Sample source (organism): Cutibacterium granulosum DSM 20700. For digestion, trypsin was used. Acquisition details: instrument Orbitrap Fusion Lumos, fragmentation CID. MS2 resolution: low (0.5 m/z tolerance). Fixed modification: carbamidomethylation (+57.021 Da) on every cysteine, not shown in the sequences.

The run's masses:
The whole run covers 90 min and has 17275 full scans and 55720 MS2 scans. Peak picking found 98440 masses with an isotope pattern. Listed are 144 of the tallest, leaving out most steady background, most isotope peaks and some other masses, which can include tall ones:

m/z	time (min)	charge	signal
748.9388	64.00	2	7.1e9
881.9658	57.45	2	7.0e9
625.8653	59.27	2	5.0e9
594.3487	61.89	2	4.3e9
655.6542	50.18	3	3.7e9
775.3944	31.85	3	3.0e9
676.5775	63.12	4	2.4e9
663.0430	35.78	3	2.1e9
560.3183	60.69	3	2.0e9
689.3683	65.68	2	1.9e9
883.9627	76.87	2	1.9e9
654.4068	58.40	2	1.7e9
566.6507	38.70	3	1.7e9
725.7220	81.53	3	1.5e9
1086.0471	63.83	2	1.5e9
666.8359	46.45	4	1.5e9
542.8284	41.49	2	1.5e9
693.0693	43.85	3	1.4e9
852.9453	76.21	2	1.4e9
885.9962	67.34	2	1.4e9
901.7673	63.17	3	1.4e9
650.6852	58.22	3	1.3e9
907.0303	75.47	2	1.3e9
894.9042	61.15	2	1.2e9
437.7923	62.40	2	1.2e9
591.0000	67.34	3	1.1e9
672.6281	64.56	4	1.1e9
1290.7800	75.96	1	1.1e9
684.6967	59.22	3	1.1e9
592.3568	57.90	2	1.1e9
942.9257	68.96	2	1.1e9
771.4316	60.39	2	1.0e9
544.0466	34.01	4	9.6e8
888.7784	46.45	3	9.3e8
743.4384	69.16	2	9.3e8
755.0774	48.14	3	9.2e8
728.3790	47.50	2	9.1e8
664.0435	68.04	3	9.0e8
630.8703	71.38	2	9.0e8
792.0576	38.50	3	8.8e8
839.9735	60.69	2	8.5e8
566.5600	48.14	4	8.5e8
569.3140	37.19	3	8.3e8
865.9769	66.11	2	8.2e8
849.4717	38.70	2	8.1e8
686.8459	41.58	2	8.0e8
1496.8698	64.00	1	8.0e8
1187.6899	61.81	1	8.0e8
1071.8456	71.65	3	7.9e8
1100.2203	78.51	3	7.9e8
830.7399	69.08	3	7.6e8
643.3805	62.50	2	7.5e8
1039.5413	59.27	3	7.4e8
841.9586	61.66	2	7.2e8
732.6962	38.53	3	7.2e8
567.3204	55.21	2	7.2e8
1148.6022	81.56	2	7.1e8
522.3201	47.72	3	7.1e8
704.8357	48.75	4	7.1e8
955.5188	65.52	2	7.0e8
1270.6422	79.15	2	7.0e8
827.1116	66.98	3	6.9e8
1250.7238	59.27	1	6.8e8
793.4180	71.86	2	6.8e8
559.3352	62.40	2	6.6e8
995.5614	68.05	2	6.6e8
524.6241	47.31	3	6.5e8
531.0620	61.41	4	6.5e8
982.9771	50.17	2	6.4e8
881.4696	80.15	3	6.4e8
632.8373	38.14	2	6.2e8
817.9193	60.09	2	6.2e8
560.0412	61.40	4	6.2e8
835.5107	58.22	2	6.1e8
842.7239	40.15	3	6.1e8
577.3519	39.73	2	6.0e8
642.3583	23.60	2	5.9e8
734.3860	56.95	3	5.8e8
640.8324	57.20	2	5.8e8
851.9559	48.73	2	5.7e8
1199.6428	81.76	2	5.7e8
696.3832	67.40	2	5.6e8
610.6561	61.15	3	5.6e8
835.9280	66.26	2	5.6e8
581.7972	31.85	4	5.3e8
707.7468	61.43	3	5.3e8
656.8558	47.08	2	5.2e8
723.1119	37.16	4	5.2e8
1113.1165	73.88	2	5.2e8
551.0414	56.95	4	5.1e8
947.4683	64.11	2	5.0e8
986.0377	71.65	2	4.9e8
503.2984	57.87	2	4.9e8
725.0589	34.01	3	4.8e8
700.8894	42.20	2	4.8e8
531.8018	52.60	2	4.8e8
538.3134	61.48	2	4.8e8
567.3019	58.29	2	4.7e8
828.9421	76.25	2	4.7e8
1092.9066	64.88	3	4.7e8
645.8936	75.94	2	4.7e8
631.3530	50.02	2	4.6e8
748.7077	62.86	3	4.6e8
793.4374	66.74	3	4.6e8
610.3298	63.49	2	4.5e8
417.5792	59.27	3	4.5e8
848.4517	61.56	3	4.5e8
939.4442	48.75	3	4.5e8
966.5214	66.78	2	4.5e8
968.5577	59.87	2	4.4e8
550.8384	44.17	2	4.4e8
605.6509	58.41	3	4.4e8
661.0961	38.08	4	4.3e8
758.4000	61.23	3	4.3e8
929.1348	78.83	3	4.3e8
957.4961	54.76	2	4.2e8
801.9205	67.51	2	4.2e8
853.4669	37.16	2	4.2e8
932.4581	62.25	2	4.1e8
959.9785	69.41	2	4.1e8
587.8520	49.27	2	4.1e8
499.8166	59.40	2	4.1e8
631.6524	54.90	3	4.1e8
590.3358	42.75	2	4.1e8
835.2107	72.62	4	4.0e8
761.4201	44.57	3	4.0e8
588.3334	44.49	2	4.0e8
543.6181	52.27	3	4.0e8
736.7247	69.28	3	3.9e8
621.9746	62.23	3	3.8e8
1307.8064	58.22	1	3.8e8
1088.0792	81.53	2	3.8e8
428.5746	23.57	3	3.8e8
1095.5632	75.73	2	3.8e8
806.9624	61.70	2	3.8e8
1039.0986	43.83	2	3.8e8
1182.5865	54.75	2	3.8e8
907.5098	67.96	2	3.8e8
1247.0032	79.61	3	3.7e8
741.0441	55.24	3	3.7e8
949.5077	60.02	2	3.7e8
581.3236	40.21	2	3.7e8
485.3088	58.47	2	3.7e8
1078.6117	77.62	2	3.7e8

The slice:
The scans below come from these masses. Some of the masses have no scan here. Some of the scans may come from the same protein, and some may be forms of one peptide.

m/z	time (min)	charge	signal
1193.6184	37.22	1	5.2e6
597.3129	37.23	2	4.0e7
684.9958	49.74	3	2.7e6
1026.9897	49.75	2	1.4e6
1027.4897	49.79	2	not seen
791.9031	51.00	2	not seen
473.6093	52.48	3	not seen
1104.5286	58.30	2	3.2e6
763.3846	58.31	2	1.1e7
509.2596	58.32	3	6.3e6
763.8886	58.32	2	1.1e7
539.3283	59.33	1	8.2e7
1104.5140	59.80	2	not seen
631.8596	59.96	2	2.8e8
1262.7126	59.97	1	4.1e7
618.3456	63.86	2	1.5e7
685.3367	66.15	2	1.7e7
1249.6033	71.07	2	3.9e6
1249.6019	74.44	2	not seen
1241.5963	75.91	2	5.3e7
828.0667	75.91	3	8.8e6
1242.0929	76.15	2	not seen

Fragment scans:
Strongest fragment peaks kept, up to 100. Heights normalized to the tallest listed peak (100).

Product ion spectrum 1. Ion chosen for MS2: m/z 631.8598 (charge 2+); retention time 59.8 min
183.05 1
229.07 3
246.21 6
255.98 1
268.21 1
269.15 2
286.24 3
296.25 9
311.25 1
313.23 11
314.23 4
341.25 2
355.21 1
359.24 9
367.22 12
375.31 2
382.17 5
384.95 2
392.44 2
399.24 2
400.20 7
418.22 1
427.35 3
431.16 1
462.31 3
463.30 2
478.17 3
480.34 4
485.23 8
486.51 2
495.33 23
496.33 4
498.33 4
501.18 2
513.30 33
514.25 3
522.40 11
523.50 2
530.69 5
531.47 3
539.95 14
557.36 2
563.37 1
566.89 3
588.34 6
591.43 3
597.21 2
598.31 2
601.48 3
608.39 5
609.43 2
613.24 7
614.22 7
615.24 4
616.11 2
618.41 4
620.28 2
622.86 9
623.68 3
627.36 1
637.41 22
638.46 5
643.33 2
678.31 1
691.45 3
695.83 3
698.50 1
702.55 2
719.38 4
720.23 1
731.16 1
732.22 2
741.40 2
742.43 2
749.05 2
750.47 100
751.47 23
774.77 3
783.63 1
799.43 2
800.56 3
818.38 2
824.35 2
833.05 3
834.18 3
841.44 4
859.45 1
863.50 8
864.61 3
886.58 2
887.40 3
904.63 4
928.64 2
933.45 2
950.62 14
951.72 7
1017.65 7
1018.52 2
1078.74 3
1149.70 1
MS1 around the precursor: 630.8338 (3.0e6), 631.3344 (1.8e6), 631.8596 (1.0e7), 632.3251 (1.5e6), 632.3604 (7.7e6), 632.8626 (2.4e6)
Top candidate: IAQSIIDYIAR (confidence 99%)
Protein: Vitamin B12-dependent ribonucleotide reductase (H641_01046, U1FF72)
Fragment ions: 246.21 is y2; 359.24 is y3; 522.40 is y4; 637.41 is y5; 750.47 is y6; 863.50 is y7; 950.62 is y8; 1078.74 is y9; 539.95 is y9^2; 313.23 is b3; 400.20 is b4; 513.30 is b5; 741.40 is b7; 904.63 is b8; 1017.65 is b9; 296.25 is b3-NH3; 382.17 is b4-H2O; 495.33 is b5-H2O; 608.39 is b6-H2O; 887.40 is b8-NH3; 622.86 is precursor-H2O^2; 514.25 is b5 isotope; 523.50 is y4 isotope; 638.46 is y5 isotope; 751.47 is y6 isotope; 864.61 is y7 isotope; 951.72 is y8 isotope; 1018.52 is b9 isotope

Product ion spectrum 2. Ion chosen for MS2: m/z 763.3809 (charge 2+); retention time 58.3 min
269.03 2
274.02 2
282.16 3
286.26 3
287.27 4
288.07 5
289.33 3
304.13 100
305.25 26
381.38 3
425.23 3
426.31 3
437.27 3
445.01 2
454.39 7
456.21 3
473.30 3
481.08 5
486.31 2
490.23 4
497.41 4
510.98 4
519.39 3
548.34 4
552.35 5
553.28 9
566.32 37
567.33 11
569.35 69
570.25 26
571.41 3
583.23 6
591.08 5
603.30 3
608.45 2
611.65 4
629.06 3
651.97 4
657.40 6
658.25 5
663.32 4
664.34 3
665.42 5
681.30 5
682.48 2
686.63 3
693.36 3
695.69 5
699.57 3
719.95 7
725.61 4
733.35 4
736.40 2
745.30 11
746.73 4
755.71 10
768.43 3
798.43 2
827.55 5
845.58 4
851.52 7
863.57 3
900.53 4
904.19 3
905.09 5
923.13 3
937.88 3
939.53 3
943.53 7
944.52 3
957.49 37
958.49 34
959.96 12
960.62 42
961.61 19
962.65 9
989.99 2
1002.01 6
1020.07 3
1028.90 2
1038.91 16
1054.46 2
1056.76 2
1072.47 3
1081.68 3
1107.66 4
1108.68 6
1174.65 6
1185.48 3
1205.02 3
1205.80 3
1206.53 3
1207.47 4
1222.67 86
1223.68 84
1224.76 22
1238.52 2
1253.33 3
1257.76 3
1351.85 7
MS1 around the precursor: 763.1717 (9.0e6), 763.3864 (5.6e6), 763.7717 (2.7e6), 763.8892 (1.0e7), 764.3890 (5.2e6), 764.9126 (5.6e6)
Top candidate: RLALDYLDFDER (confidence 90%)
Protein: Vitamin B12-dependent ribonucleotide reductase (H641_01046, U1FF72)
Fragment ions: 304.13 is y2; 566.32 is y4; 681.30 is y5; 957.49 is y7; 1072.47 is y8; 454.39 is b4; 569.35 is b5; 845.58 is b7; 960.62 is b8; 1107.66 is b9; 1222.67 is b10; 548.34 is y4-H2O; 663.32 is y5-H2O; 939.53 is y7-H2O; 1054.46 is y8-H2O; 437.27 is b4-NH3; 552.35 is b5-NH3; 827.55 is b7-H2O; 943.53 is b8-NH3; 426.31 is a4; 567.33 is y4 isotope; 570.25 is b5 isotope; 682.48 is y5 isotope; 944.52 is b8-NH3 isotope; 961.61 is b8 isotope

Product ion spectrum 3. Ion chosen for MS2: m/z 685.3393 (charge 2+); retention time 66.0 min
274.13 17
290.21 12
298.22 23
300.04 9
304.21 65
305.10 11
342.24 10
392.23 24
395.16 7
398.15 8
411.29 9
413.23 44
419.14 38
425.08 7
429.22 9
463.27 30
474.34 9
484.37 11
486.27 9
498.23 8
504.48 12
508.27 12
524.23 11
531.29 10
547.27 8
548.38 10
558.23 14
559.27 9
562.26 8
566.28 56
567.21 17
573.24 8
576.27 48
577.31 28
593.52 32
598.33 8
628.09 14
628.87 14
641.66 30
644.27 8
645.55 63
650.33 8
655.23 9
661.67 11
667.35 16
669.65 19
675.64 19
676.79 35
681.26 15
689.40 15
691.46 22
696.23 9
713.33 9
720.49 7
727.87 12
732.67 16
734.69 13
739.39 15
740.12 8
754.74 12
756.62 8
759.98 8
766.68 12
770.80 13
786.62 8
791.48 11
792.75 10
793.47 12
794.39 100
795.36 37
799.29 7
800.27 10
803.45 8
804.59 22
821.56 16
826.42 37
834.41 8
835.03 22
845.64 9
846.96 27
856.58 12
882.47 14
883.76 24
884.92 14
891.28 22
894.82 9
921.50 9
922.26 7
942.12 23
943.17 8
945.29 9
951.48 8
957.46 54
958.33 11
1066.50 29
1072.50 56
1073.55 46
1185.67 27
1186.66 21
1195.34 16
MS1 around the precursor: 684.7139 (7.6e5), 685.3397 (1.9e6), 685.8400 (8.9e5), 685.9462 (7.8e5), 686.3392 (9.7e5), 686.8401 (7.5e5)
Against scan 2, the neutral mass is about 156.08 Da lighter. The peaks in common include scan 2's y2, y4, y5, y7 and y8. Moved by the same mass: scan 2's b4 to 298.22 (b3 here), b5 to 413.23 (b4 here), b7 to 689.40 (b6 here), b9 to 951.48 (b8 here), b10 to 1066.50 (b9 here).
Top candidate: LALDYLDFDER (confidence 99%)
Protein: Vitamin B12-dependent ribonucleotide reductase (H641_01046, U1FF72)
Fragment ions: 304.21 is y2; 419.14 is y3; 566.28 is y4; 681.26 is y5; 794.39 is y6; 957.46 is y7; 1072.50 is y8; 1185.67 is y9; 593.52 is y9^2; 628.87 is y10^2; 298.22 is b3; 413.23 is b4; 576.27 is b5; 689.40 is b6; 951.48 is b8; 1066.50 is b9; 395.16 is b4-H2O; 676.79 is precursor-H2O^2; 567.21 is y4 isotope; 795.36 is y6 isotope; 958.33 is y7 isotope; 1073.55 is y8 isotope; 1186.66 is y9 isotope

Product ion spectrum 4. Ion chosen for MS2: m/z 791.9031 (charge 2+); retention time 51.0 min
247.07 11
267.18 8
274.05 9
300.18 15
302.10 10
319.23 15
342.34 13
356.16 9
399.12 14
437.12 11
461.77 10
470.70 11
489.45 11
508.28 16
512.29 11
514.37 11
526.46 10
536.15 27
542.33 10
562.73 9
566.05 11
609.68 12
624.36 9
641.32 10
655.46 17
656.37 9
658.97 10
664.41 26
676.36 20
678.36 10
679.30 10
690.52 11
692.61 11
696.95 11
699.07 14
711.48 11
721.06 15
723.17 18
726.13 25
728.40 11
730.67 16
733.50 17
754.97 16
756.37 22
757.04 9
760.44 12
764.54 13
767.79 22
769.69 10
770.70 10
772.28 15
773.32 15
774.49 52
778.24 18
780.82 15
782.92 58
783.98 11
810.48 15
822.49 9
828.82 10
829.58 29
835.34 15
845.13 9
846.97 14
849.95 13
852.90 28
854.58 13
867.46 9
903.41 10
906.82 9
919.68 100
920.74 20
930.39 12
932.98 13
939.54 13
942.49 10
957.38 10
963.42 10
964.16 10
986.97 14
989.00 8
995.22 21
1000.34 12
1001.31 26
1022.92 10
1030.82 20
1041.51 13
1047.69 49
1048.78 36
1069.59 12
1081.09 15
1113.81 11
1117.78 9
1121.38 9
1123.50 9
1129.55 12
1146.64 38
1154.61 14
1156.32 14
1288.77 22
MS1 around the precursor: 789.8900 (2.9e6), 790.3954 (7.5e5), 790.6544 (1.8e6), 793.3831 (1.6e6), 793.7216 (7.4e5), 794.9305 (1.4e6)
Top candidate: M[Oxidation]M[Oxidation]AAVQPFLSGAISK (confidence 99%)
Protein: Vitamin B12-dependent ribonucleotide reductase (H641_01046, U1FF72)
Fragment ions: 822.49 is y8; 919.68 is y9; 1047.69 is y10; 1146.64 is y11; 1288.77 is y13; 437.12 is b4; 536.15 is b5; 664.41 is b6; 267.18 is a2; 508.28 is a5; 782.92 is precursor-H2O^2; 920.74 is y9 isotope; 1048.78 is y10 isotope

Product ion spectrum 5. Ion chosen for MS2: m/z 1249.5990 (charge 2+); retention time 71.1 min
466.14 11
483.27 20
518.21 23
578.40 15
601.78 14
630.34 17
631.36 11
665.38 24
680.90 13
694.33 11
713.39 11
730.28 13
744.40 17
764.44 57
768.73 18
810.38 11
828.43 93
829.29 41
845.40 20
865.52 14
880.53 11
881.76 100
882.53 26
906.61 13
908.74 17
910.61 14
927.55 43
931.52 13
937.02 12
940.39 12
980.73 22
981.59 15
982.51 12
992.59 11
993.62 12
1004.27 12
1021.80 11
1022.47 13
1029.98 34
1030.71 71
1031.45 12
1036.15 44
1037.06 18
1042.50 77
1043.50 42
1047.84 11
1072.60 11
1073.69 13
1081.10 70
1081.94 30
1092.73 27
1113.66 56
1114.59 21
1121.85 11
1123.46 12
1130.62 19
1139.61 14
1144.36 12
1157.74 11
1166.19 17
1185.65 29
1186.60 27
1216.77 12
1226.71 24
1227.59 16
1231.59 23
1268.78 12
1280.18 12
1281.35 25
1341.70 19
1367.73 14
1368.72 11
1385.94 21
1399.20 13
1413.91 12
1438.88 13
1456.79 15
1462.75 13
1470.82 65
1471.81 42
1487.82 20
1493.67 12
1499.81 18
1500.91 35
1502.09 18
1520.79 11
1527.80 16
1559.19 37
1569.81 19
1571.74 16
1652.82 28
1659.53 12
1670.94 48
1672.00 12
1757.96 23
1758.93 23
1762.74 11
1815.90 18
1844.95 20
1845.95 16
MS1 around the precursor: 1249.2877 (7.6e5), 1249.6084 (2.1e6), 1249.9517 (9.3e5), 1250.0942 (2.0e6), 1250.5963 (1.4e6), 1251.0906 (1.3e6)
Top candidate: TVNLPESSTVEDIADVYM[Oxidation]QGWK (confidence 99%)
Protein: Vitamin B12-dependent ribonucleotide reductase (H641_01046, U1FF72)
Fragment ions: 665.38 is y5; 828.43 is y6; 927.55 is y7; 1042.50 is y8; 1113.66 is y9; 1226.71 is y10; 1341.70 is y11; 1470.82 is y12; 1569.81 is y13; 1757.96 is y15; 1844.95 is y16; 1036.15 is y18^2; 1092.73 is y19^2; 1157.74 is b11; 1385.94 is b13; 1456.79 is b14; 1139.61 is b11-H2O; 1367.73 is b13-H2O; 1438.88 is b14-H2O; 1815.90 is b17-H2O; 810.38 is y6-H2O or b8-H2O; 1652.82 is b16-H2O or y14-H2O; 1670.94 is y14 or b16; 829.29 is y6 isotope; 1043.50 is y8 isotope; 1114.59 is y9 isotope; 1227.59 is y10 isotope; 1471.81 is y12 isotope; 1758.93 is y15 isotope; 1845.95 is y16 isotope

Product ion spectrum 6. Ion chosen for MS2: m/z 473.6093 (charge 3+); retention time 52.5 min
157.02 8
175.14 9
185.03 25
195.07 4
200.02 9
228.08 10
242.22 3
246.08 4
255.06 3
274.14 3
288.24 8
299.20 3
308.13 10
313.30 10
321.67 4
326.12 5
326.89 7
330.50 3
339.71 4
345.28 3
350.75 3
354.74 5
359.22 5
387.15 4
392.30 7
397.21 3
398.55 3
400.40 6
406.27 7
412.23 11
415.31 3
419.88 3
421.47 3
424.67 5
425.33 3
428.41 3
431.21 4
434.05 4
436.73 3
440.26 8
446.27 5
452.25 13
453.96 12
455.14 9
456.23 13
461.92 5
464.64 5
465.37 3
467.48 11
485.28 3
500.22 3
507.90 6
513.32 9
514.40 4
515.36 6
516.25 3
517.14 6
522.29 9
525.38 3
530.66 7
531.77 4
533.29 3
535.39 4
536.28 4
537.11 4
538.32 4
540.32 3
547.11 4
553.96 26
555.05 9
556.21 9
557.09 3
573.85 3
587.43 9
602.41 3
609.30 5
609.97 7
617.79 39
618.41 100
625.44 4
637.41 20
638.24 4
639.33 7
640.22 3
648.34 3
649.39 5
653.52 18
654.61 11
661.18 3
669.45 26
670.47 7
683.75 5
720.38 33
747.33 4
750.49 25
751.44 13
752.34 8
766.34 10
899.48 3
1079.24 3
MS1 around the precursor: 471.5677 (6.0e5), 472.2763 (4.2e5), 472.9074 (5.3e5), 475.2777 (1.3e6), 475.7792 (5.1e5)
Relative to scan 1, the neutral mass is about 156.10 Da heavier. Shared peaks include that scan's b3 and b5. Moved by the same mass, divided by the ion's charge: scan 1's y3 to 515.36 (y4 here), y9^2 to 617.79 (y10^2 here).
Top candidate: IAQSIIDYIARR (confidence 99%)
Protein: Vitamin B12-dependent ribonucleotide reductase (H641_01046, U1FF72)
Fragment ions: 175.14 is y1; 515.36 is y4; 453.96 is y7^2; 553.96 is y9^2; 617.79 is y10^2; 653.52 is y11^2; 185.03 is b2; 313.30 is b3; 513.32 is b5; 514.40 is b5 isotope; 516.25 is y4 isotope

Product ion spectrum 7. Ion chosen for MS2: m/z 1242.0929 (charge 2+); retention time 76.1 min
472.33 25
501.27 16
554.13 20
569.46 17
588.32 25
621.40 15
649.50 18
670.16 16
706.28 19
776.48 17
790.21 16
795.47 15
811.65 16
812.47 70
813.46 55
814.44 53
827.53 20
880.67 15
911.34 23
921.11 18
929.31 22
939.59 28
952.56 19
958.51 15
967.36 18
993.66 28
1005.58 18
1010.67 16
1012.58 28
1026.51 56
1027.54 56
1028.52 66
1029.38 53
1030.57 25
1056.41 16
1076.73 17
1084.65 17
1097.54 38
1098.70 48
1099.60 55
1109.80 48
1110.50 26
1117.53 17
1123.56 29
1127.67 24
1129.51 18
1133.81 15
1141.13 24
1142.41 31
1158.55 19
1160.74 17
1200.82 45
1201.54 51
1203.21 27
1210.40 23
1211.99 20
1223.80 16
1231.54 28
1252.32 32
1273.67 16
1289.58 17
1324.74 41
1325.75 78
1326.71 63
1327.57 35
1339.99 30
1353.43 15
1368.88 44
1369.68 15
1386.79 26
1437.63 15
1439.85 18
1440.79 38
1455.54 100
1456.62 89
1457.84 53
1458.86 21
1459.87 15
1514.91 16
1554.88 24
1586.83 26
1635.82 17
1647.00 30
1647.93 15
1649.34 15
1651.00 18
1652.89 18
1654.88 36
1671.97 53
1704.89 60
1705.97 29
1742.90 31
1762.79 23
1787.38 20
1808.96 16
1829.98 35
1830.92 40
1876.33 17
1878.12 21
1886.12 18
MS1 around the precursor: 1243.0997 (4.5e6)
Top candidate: not identified

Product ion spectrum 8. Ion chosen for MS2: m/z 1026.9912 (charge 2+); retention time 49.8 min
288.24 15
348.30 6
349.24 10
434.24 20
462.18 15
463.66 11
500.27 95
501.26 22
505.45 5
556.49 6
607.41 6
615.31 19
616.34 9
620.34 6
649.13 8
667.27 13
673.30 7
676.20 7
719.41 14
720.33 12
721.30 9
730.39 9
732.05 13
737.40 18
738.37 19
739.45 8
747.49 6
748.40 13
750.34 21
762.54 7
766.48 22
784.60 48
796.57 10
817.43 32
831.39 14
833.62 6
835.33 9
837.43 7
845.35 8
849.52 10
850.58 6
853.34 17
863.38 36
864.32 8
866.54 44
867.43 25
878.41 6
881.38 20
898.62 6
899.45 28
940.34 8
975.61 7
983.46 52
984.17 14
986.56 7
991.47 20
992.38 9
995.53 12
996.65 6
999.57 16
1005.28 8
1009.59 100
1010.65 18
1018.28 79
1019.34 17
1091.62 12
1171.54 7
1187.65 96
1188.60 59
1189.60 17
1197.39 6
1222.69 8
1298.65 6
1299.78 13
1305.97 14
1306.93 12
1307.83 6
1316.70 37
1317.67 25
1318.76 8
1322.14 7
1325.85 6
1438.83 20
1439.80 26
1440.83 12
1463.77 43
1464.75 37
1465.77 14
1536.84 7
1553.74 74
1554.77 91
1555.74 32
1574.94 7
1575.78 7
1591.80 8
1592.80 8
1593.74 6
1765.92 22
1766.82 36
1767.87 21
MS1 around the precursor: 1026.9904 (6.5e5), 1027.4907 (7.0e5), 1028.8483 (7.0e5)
Top candidate: FSNLKFEPAGMTDDPDIR (confidence 99%)
Protein: Vitamin B12-dependent ribonucleotide reductase (H641_01046, U1FF72)
Fragment ions: 288.24 is y2; 500.27 is y4; 615.31 is y5; 730.39 is y6; 831.39 is y7; 1187.65 is y11; 1316.70 is y12; 1463.77 is y13; 1591.80 is y14; 796.57 is y14^2; 349.24 is b3; 737.40 is b6; 866.54 is b7; 1091.62 is b10; 1222.69 is b11; 1438.83 is b13; 1553.74 is b14; 1765.92 is b16; 1298.65 is y12-H2O; 1574.94 is y14-NH3; 719.41 is b6-H2O; 849.52 is b7-NH3; 1536.84 is b14-NH3; 1018.28 is precursor-H2O^2; 501.26 is y4 isotope; 616.34 is y5 isotope; 850.58 is b7-NH3 isotope; 867.43 is b7 isotope; 1188.60 is y11 isotope; 1317.67 is y12 isotope; 1464.75 is y13 isotope; 1575.78 is y14-NH3 isotope; 1592.80 is y14 isotope

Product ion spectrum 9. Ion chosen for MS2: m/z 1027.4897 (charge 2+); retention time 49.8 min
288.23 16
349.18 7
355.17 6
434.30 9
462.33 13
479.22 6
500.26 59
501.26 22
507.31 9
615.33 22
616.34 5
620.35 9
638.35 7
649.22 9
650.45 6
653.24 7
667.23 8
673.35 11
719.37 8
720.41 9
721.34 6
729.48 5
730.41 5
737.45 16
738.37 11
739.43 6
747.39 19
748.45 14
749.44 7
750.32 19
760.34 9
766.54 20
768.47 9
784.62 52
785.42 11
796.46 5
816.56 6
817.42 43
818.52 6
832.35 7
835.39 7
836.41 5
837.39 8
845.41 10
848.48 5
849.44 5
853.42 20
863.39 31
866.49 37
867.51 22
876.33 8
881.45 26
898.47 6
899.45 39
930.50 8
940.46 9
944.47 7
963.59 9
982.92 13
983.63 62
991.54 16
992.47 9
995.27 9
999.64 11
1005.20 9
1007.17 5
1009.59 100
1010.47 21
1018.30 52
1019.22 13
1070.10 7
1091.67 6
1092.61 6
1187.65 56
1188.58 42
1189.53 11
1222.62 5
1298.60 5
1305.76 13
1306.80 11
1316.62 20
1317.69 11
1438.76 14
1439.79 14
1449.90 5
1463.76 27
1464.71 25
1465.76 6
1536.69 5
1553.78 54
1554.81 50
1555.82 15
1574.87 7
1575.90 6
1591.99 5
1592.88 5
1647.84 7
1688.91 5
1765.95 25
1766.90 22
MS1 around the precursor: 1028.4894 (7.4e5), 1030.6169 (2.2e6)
Top candidate: FSNLKFEPAGMTDDPDIR picked at isotope +1 (confidence 99%)
Protein: Vitamin B12-dependent ribonucleotide reductase (H641_01046, U1FF72)
Fragment ions: 288.23 is y2; 500.26 is y4; 615.33 is y5; 730.41 is y6; 1187.65 is y11; 1316.62 is y12; 1463.76 is y13; 796.46 is y14^2; 349.18 is b3; 462.33 is b4; 737.45 is b6; 866.49 is b7; 963.59 is b8; 1091.67 is b10; 1222.62 is b11; 1438.76 is b13; 1553.78 is b14; 1765.95 is b16; 1298.60 is y12-H2O; 1574.87 is y14-NH3; 719.37 is b6-H2O; 720.41 is b6-NH3; 848.48 is b7-H2O; 849.44 is b7-NH3; 1305.76 is b12-H2O; 1536.69 is b14-NH3; 434.30 is a4; 1018.30 is precursor-H2O^2; 501.26 is y4 isotope; 616.34 is y5 isotope; 867.51 is b7 isotope; 1188.58 is y11 isotope; 1306.80 is b12-H2O isotope; 1317.69 is y12 isotope; 1439.79 is b13 isotope; 1464.71 is y13 isotope; 1554.81 is b14 isotope; 1575.90 is y14-NH3 isotope; 1766.90 is b16 isotope

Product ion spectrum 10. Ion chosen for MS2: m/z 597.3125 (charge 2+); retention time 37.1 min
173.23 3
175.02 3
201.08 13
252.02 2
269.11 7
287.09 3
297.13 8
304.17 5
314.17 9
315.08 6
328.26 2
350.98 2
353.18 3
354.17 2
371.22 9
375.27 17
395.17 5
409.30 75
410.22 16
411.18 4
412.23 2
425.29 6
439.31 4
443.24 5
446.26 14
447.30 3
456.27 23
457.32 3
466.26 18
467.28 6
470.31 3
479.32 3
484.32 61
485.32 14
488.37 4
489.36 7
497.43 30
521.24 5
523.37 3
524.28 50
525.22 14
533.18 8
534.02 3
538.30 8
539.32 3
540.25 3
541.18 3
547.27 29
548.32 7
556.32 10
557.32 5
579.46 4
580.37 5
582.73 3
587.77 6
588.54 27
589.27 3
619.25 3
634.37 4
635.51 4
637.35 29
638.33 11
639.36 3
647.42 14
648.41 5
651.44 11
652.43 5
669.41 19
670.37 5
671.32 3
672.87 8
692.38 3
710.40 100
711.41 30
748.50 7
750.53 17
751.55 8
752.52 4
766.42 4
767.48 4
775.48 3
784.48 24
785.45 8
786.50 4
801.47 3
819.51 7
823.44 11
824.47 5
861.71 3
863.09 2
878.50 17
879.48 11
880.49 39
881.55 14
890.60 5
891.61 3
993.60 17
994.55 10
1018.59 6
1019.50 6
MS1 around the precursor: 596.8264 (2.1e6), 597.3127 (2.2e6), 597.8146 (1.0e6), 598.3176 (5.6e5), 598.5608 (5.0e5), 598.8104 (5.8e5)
Top candidate: AELGIYTAAER (confidence 99%)
Protein: Vitamin B12-dependent ribonucleotide reductase (H641_01046, U1FF72)
Fragment ions: 304.17 is y2; 375.27 is y3; 446.26 is y4; 547.27 is y5; 710.40 is y6; 823.44 is y7; 880.49 is y8; 993.60 is y9; 497.43 is y9^2; 201.08 is b2; 314.17 is b3; 371.22 is b4; 484.32 is b5; 647.42 is b6; 748.50 is b7; 819.51 is b8; 890.60 is b9; 1019.50 is b10; 692.38 is y6-H2O; 353.18 is b4-H2O; 466.26 is b5-H2O; 801.47 is b8-H2O; 173.23 is a2; 588.54 is precursor-H2O^2; 447.30 is y4 isotope; 467.28 is b5-H2O isotope; 485.32 is b5 isotope; 548.32 is y5 isotope; 648.41 is b6 isotope; 711.41 is y6 isotope; 824.47 is y7 isotope; 881.55 is y8 isotope; 891.61 is b9 isotope; 994.55 is y9 isotope

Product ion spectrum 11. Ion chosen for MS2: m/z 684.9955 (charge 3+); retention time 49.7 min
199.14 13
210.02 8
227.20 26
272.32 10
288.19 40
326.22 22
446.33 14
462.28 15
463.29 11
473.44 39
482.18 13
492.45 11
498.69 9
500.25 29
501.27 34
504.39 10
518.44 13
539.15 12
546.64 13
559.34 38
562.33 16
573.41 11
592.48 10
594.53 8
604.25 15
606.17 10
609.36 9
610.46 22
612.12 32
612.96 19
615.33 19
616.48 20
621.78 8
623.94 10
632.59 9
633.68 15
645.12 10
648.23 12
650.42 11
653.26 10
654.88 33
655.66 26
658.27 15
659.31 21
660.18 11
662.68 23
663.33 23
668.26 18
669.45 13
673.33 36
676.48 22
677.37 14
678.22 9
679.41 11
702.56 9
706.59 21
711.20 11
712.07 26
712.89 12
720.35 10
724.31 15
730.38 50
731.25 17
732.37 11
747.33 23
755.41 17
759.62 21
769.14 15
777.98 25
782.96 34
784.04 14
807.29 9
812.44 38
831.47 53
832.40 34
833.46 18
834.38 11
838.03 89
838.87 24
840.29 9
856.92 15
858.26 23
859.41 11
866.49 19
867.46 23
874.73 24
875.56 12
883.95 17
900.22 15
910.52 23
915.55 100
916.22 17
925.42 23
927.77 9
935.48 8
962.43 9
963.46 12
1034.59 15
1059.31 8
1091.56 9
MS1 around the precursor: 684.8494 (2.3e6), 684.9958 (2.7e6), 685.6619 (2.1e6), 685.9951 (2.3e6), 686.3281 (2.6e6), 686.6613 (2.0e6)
Same neutral mass as scan 8, at another charge and at about the same time. Shared peaks include scan 8's b7, b10, y2, y4, y5, y6 and y7.
Top candidate: FSNLKFEPAGMTDDPDIR (confidence 99%)
Protein: Vitamin B12-dependent ribonucleotide reductase (H641_01046, U1FF72)
Fragment ions: 288.19 is y2; 500.25 is y4; 615.33 is y5; 730.38 is y6; 831.47 is y7; 962.43 is y8; 594.53 is y11^2; 462.28 is b4; 866.49 is b7; 963.46 is b8; 1034.59 is b9; 1091.56 is b10; 546.64 is b10^2; 612.12 is b11^2; 662.68 is b12^2; 731.25 is y6 isotope; 832.40 is y7 isotope

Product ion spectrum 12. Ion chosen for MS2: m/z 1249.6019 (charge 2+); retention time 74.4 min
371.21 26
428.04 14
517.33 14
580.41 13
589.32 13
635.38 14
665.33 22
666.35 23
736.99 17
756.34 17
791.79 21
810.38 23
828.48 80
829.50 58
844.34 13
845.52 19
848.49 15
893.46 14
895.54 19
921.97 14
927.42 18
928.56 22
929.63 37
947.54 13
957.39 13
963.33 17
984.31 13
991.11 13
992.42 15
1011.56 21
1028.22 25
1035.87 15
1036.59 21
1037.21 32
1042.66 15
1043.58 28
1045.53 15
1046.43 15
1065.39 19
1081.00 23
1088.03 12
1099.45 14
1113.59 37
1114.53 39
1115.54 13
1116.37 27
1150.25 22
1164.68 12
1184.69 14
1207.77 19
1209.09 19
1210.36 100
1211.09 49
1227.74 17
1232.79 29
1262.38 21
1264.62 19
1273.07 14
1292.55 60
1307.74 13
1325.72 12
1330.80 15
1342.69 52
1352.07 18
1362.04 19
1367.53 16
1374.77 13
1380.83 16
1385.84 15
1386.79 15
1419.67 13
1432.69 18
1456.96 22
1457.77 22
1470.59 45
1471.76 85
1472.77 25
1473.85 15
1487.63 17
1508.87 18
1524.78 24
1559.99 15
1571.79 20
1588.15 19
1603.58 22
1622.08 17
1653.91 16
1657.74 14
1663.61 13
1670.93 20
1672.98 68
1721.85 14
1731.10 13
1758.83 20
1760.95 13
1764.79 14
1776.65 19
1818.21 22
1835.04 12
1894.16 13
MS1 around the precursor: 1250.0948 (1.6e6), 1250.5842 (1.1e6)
The same precursor as scan 5, but 3 min later. Shared peaks include scan 5's b13, b14, y5, y7, y8, y9 and y12.
Top candidate: TVNLPESSTVEDIADVYM[Oxidation]QGWK (confidence 90%)
Protein: Vitamin B12-dependent ribonucleotide reductase (H641_01046, U1FF72)
Fragment ions: 665.33 is y5; 927.42 is y7; 1042.66 is y8; 1113.59 is y9; 1470.59 is y12; 929.63 is b9; 1385.84 is b13; 1456.96 is b14; 1571.79 is b15; 1011.56 is b10-NH3; 810.38 is b8-H2O or y6-H2O; 828.48 is y6 or b8; 1653.91 is b16-NH3 or y14-NH3; 1670.93 is y14 or b16; 1386.79 is b13 isotope; 1457.77 is b14 isotope

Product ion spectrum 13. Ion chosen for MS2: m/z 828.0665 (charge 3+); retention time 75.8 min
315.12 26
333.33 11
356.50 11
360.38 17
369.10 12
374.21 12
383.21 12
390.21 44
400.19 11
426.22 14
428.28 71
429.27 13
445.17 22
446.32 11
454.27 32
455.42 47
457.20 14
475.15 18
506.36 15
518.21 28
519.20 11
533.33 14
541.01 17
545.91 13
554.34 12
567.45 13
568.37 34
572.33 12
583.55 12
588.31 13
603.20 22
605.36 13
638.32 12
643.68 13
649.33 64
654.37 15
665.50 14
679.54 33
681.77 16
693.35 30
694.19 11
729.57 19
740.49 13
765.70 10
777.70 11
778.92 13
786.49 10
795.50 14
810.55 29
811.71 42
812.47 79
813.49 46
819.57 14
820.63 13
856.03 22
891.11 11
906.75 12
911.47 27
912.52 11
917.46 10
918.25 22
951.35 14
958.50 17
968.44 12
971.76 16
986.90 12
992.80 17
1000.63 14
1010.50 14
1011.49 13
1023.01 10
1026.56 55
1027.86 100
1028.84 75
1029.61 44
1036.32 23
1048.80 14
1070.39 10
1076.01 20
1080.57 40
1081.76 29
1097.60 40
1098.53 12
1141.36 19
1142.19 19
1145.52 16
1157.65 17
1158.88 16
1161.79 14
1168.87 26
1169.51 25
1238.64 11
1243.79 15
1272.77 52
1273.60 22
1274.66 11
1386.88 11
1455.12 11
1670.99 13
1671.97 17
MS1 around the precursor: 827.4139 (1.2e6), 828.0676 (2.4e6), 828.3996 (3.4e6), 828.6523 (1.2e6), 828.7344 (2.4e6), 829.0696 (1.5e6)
Relative to scan 5, this peptide measures about 16.01 Da lighter. The peaks in common include that scan's b11. Shifted by that mass: scan 5's y5 to 649.33, y6 to 812.47, y7 to 911.47, y8 to 1026.56, y9 to 1097.60.
Top candidate: TVNLPESSTVEDIADVYMQGWK (confidence 99%)
Protein: Vitamin B12-dependent ribonucleotide reductase (H641_01046, U1FF72)
Fragment ions: 333.33 is y2; 390.21 is y3; 518.21 is y4; 649.33 is y5; 812.47 is y6; 911.47 is y7; 1026.56 is y8; 1097.60 is y9; 1027.86 is y18^2; 428.28 is b4; 654.37 is b6; 1157.65 is b11; 1272.77 is b12; 693.35 is b13^2; 786.49 is b15^2; 1670.99 is b16; 917.46 is b17^2; 1168.87 is b21^2; 1010.50 is b10-H2O; 315.12 is b3 or y2-H2O; 777.70 is y13^2 or b15-H2O^2; 429.27 is b4 isotope; 519.20 is y4 isotope; 813.49 is y6 isotope; 912.52 is y7 isotope; 1098.53 is y9 isotope; 1273.60 is b12 isotope

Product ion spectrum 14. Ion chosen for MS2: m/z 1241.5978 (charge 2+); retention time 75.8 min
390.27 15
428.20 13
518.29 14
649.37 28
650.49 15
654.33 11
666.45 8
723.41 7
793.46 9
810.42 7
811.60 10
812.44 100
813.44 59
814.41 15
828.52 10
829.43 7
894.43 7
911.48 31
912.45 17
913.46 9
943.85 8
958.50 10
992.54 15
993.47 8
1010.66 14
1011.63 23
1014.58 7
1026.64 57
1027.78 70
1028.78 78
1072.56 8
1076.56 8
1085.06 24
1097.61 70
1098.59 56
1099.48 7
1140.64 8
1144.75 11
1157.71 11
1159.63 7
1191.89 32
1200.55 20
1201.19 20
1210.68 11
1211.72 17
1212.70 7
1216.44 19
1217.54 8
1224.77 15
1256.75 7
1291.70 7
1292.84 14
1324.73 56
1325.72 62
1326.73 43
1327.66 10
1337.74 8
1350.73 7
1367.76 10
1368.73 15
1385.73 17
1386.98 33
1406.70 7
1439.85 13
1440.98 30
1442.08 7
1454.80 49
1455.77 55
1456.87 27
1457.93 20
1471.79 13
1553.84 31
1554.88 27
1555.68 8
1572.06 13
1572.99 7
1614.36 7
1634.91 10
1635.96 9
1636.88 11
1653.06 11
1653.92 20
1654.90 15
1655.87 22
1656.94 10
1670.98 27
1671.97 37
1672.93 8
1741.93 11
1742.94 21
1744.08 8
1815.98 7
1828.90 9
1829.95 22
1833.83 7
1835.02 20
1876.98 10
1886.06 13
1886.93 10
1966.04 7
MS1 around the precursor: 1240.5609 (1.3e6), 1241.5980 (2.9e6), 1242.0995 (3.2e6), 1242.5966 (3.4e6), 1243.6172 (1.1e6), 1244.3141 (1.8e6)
Same neutral mass as scan 13, at another charge and at about the same time. Shared peaks include that scan's b16, y3, y4, y5, y6, y7, y8 and y9.
Top candidate: TVNLPESSTVEDIADVYMQGWK (confidence 99%)
Protein: Vitamin B12-dependent ribonucleotide reductase (H641_01046, U1FF72)
Fragment ions: 390.27 is y3; 518.29 is y4; 649.37 is y5; 812.44 is y6; 911.48 is y7; 1026.64 is y8; 1097.61 is y9; 1210.68 is y10; 1325.72 is y11; 1454.80 is y12; 1553.84 is y13; 1654.90 is y14; 1741.93 is y15; 1828.90 is y16; 828.52 is b8; 1157.71 is b11; 1385.73 is b13; 1670.98 is b16; 894.43 is y7-NH3; 1636.88 is y14-H2O; 723.41 is b7-H2O; 810.42 is b8-H2O; 811.60 is b8-NH3; 1010.66 is b10-H2O; 1011.63 is b10-NH3; 1140.64 is b11-NH3; 1367.76 is b13-H2O; 1368.73 is b13-NH3; 1439.85 is b14-NH3; 1653.92 is b16-NH3; 1815.98 is b17-H2O; 654.33 is b6 or y11-H2O^2; 650.49 is y5 isotope; 813.44 is y6 isotope; 1098.59 is y9 isotope; 1326.73 is y11 isotope; 1455.77 is y12 isotope; 1554.88 is y13 isotope

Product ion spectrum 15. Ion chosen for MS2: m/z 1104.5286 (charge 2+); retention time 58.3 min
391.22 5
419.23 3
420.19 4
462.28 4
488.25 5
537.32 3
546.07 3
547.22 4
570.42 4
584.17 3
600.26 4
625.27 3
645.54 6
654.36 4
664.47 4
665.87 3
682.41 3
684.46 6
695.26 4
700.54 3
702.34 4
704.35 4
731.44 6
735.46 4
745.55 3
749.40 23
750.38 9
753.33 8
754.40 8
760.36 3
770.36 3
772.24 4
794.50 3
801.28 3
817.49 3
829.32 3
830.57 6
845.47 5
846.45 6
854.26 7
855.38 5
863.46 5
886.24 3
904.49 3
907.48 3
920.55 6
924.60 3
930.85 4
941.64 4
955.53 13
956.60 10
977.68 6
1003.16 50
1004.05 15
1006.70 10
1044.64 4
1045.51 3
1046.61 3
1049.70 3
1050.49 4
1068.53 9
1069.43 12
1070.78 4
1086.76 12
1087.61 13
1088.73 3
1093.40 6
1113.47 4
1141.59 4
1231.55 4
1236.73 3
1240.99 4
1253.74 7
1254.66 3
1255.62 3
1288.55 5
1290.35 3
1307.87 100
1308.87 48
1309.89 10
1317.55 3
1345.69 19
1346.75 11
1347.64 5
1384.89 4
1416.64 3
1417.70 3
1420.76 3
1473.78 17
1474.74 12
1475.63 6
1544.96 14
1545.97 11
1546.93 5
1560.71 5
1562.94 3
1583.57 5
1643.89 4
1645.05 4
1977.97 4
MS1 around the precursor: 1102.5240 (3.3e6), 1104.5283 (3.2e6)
Top candidate: TTSFQVAGAGGYLTTGAYDDGR (confidence 90%)
Protein: Vitamin B12-dependent ribonucleotide reductase (H641_01046, U1FF72)
Fragment ions: 462.28 is y4; 625.27 is y5; 753.33 is y7; 955.53 is y9; 1068.53 is y10; 1231.55 is y11; 1288.55 is y12; 1345.69 is y13; 1416.64 is y14; 1473.78 is y15; 1544.96 is y16; 1643.89 is y17; 1003.16 is y20^2; 664.47 is b6; 863.46 is b9; 920.55 is b10; 977.68 is b11; 1253.74 is b13; 419.23 is b4-H2O; 547.22 is b5-H2O; 845.47 is b9-H2O; 846.45 is b9-NH3; 1236.73 is b13-NH3; 537.32 is a5; 956.60 is y9 isotope; 1254.66 is b13 isotope; 1346.75 is y13 isotope; 1417.70 is y14 isotope; 1474.74 is y15 isotope; 1545.97 is y16 isotope; 1645.05 is y17 isotope

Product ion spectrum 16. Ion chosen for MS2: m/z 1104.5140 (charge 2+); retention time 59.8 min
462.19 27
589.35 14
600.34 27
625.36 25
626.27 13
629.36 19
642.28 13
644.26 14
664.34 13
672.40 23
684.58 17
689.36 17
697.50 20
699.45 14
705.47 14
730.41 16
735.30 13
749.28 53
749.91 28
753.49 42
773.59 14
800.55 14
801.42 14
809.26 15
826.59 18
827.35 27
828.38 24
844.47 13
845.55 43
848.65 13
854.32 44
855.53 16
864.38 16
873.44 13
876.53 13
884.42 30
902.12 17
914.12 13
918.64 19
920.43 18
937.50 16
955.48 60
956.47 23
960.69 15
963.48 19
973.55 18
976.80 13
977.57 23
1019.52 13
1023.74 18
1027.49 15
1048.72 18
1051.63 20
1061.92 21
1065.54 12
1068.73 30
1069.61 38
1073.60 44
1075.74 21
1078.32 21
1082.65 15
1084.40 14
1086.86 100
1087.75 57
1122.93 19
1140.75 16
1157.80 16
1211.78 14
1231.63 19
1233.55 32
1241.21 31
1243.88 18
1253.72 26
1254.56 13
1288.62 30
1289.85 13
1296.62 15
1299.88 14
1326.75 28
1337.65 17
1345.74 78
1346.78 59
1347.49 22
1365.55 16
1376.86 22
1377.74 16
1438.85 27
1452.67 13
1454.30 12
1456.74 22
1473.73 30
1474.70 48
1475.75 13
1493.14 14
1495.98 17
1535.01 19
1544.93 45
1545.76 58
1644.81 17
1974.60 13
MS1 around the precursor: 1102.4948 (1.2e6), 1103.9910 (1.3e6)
The same precursor as scan 15. The peaks in common include that scan's y7, y9, y10, y11, y12, y13, y15 and y16.
Top candidate: TTSFQVAGAGGYLTTGAYDDGR (confidence 99%)
Protein: Vitamin B12-dependent ribonucleotide reductase (H641_01046, U1FF72)
Fragment ions: 462.19 is y4; 625.36 is y5; 753.49 is y7; 854.32 is y8; 955.48 is y9; 1068.73 is y10; 1231.63 is y11; 1288.62 is y12; 1345.74 is y13; 1473.73 is y15; 1544.93 is y16; 664.34 is b6; 920.43 is b10; 977.57 is b11; 1140.75 is b12; 1253.72 is b13; 937.50 is y9-H2O; 1051.63 is y10-NH3; 1456.74 is y15-NH3; 845.55 is b9-H2O; 1337.65 is b14-NH3; 1438.85 is b15-NH3; 735.30 is b7 or y7-H2O; 626.27 is y5 isotope; 956.47 is y9 isotope; 1254.56 is b13 isotope; 1346.78 is y13 isotope

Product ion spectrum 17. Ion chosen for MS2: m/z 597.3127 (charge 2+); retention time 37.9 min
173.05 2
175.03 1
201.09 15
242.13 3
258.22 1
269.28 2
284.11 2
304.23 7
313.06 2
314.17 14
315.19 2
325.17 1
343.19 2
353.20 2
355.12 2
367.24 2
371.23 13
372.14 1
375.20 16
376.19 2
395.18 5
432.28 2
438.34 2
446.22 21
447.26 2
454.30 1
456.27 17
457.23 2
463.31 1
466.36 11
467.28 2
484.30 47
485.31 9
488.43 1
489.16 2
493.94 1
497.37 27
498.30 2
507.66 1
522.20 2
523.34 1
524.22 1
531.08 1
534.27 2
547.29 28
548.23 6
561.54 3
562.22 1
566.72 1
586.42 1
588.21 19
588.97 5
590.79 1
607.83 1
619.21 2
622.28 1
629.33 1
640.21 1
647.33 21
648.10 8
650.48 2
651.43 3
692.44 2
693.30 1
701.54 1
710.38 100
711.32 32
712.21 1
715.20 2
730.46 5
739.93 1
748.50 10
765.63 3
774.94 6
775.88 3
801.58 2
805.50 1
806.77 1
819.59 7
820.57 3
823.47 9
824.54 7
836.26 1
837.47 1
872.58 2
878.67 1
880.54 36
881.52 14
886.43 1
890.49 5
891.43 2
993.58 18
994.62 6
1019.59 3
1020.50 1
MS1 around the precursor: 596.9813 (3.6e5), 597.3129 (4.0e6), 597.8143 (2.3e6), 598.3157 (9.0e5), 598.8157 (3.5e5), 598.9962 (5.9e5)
Same precursor as scan 10. Recurring here: scan 10's y3, y4, y5, y6, y7, y8, y9 and y9^2.
Top candidate: AELGIYTAAER (confidence 99%)
Protein: Vitamin B12-dependent ribonucleotide reductase (H641_01046, U1FF72)
Fragment ions: 304.23 is y2; 375.20 is y3; 446.22 is y4; 547.29 is y5; 710.38 is y6; 823.47 is y7; 880.54 is y8; 993.58 is y9; 497.37 is y9^2; 201.09 is b2; 314.17 is b3; 371.23 is b4; 484.30 is b5; 647.33 is b6; 748.50 is b7; 819.59 is b8; 890.49 is b9; 1019.59 is b10; 353.20 is b4-H2O; 466.36 is b5-H2O; 730.46 is b7-H2O; 801.58 is b8-H2O; 456.27 is a5; 588.21 is precursor-H2O^2; 372.14 is b4 isotope; 376.19 is y3 isotope; 447.26 is y4 isotope; 485.31 is b5 isotope; 548.23 is y5 isotope; 711.32 is y6 isotope; 820.57 is b8 isotope; 881.52 is y8 isotope; 891.43 is b9 isotope; 994.62 is y9 isotope; 1020.50 is b10 isotope

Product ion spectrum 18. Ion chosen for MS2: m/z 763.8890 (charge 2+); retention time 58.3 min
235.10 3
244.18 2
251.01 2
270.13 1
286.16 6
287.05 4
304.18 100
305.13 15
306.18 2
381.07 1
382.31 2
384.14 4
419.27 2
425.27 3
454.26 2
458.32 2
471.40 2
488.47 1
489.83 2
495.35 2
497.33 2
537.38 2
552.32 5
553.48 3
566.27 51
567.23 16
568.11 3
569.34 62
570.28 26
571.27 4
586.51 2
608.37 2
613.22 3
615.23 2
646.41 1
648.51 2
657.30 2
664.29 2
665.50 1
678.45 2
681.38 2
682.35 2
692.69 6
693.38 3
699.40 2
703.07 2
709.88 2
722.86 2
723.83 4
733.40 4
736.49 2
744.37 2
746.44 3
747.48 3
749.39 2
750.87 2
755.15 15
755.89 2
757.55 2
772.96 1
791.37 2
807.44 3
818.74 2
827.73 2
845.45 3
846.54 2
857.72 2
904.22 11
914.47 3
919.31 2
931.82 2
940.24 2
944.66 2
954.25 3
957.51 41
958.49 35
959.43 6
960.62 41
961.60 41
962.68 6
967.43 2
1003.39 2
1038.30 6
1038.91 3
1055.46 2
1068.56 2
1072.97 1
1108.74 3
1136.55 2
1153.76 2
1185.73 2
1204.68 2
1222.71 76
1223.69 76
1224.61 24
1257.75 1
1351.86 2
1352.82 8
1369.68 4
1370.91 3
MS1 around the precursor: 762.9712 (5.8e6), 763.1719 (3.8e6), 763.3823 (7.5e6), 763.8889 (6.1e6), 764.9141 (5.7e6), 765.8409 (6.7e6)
Top candidate: RLALDYLDFDER picked at isotope +1 (confidence 99%)
Protein: Vitamin B12-dependent ribonucleotide reductase (H641_01046, U1FF72)
Fragment ions: 304.18 is y2; 419.27 is y3; 566.27 is y4; 681.38 is y5; 957.51 is y7; 1369.68 is y11; 454.26 is b4; 569.34 is b5; 845.45 is b7; 960.62 is b8; 1222.71 is b10; 286.16 is y2-H2O; 664.29 is y5-NH3; 552.32 is b5-NH3; 755.15 is precursor-NH3^2; 567.23 is y4 isotope; 570.28 is b5 isotope; 846.54 is b7 isotope

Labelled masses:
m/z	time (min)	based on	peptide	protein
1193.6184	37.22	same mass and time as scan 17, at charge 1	AELGIYTAAER	Vitamin B12-dependent ribonucleotide reductase (U1FF72)
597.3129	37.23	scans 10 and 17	AELGIYTAAER	Vitamin B12-dependent ribonucleotide reductase (U1FF72)
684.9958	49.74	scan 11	FSNLKFEPAGMTDDPDIR	Vitamin B12-dependent ribonucleotide reductase (U1FF72)
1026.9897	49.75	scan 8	FSNLKFEPAGMTDDPDIR	Vitamin B12-dependent ribonucleotide reductase (U1FF72)
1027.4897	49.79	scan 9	FSNLKFEPAGMTDDPDIR picked at isotope +1	Vitamin B12-dependent ribonucleotide reductase (U1FF72)
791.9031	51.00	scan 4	M[Oxidation]M[Oxidation]AAVQPFLSGAISK	Vitamin B12-dependent ribonucleotide reductase (U1FF72)
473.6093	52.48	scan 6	IAQSIIDYIARR	Vitamin B12-dependent ribonucleotide reductase (U1FF72)
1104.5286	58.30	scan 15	TTSFQVAGAGGYLTTGAYDDGR	Vitamin B12-dependent ribonucleotide reductase (U1FF72)
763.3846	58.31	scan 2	RLALDYLDFDER	Vitamin B12-dependent ribonucleotide reductase (U1FF72)
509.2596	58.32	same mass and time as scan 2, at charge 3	RLALDYLDFDER	Vitamin B12-dependent ribonucleotide reductase (U1FF72)
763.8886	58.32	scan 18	RLALDYLDFDER picked at isotope +1	Vitamin B12-dependent ribonucleotide reductase (U1FF72)
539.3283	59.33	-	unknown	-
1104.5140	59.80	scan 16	TTSFQVAGAGGYLTTGAYDDGR	Vitamin B12-dependent ribonucleotide reductase (U1FF72)
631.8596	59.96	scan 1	IAQSIIDYIAR	Vitamin B12-dependent ribonucleotide reductase (U1FF72)
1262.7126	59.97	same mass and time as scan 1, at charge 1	IAQSIIDYIAR	Vitamin B12-dependent ribonucleotide reductase (U1FF72)
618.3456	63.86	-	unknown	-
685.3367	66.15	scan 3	LALDYLDFDER	Vitamin B12-dependent ribonucleotide reductase (U1FF72)
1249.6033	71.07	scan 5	TVNLPESSTVEDIADVYM[Oxidation]QGWK	Vitamin B12-dependent ribonucleotide reductase (U1FF72)
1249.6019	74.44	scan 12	TVNLPESSTVEDIADVYM[Oxidation]QGWK	Vitamin B12-dependent ribonucleotide reductase (U1FF72)
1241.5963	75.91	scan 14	TVNLPESSTVEDIADVYMQGWK	Vitamin B12-dependent ribonucleotide reductase (U1FF72)
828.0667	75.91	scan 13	TVNLPESSTVEDIADVYMQGWK	Vitamin B12-dependent ribonucleotide reductase (U1FF72)
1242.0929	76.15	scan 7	unknown	-

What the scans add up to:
- Scans 1, 2, 3, 4, 5, 6, 8, 9, 10, 11, 12, 13, 14, 15, 16, 17 and 18: 9 peptides of Vitamin B12-dependent ribonucleotide reductase (H641_01046, U1FF72). These scans cover residues 642-678, 731-752 and 795-846 of its 950 residues.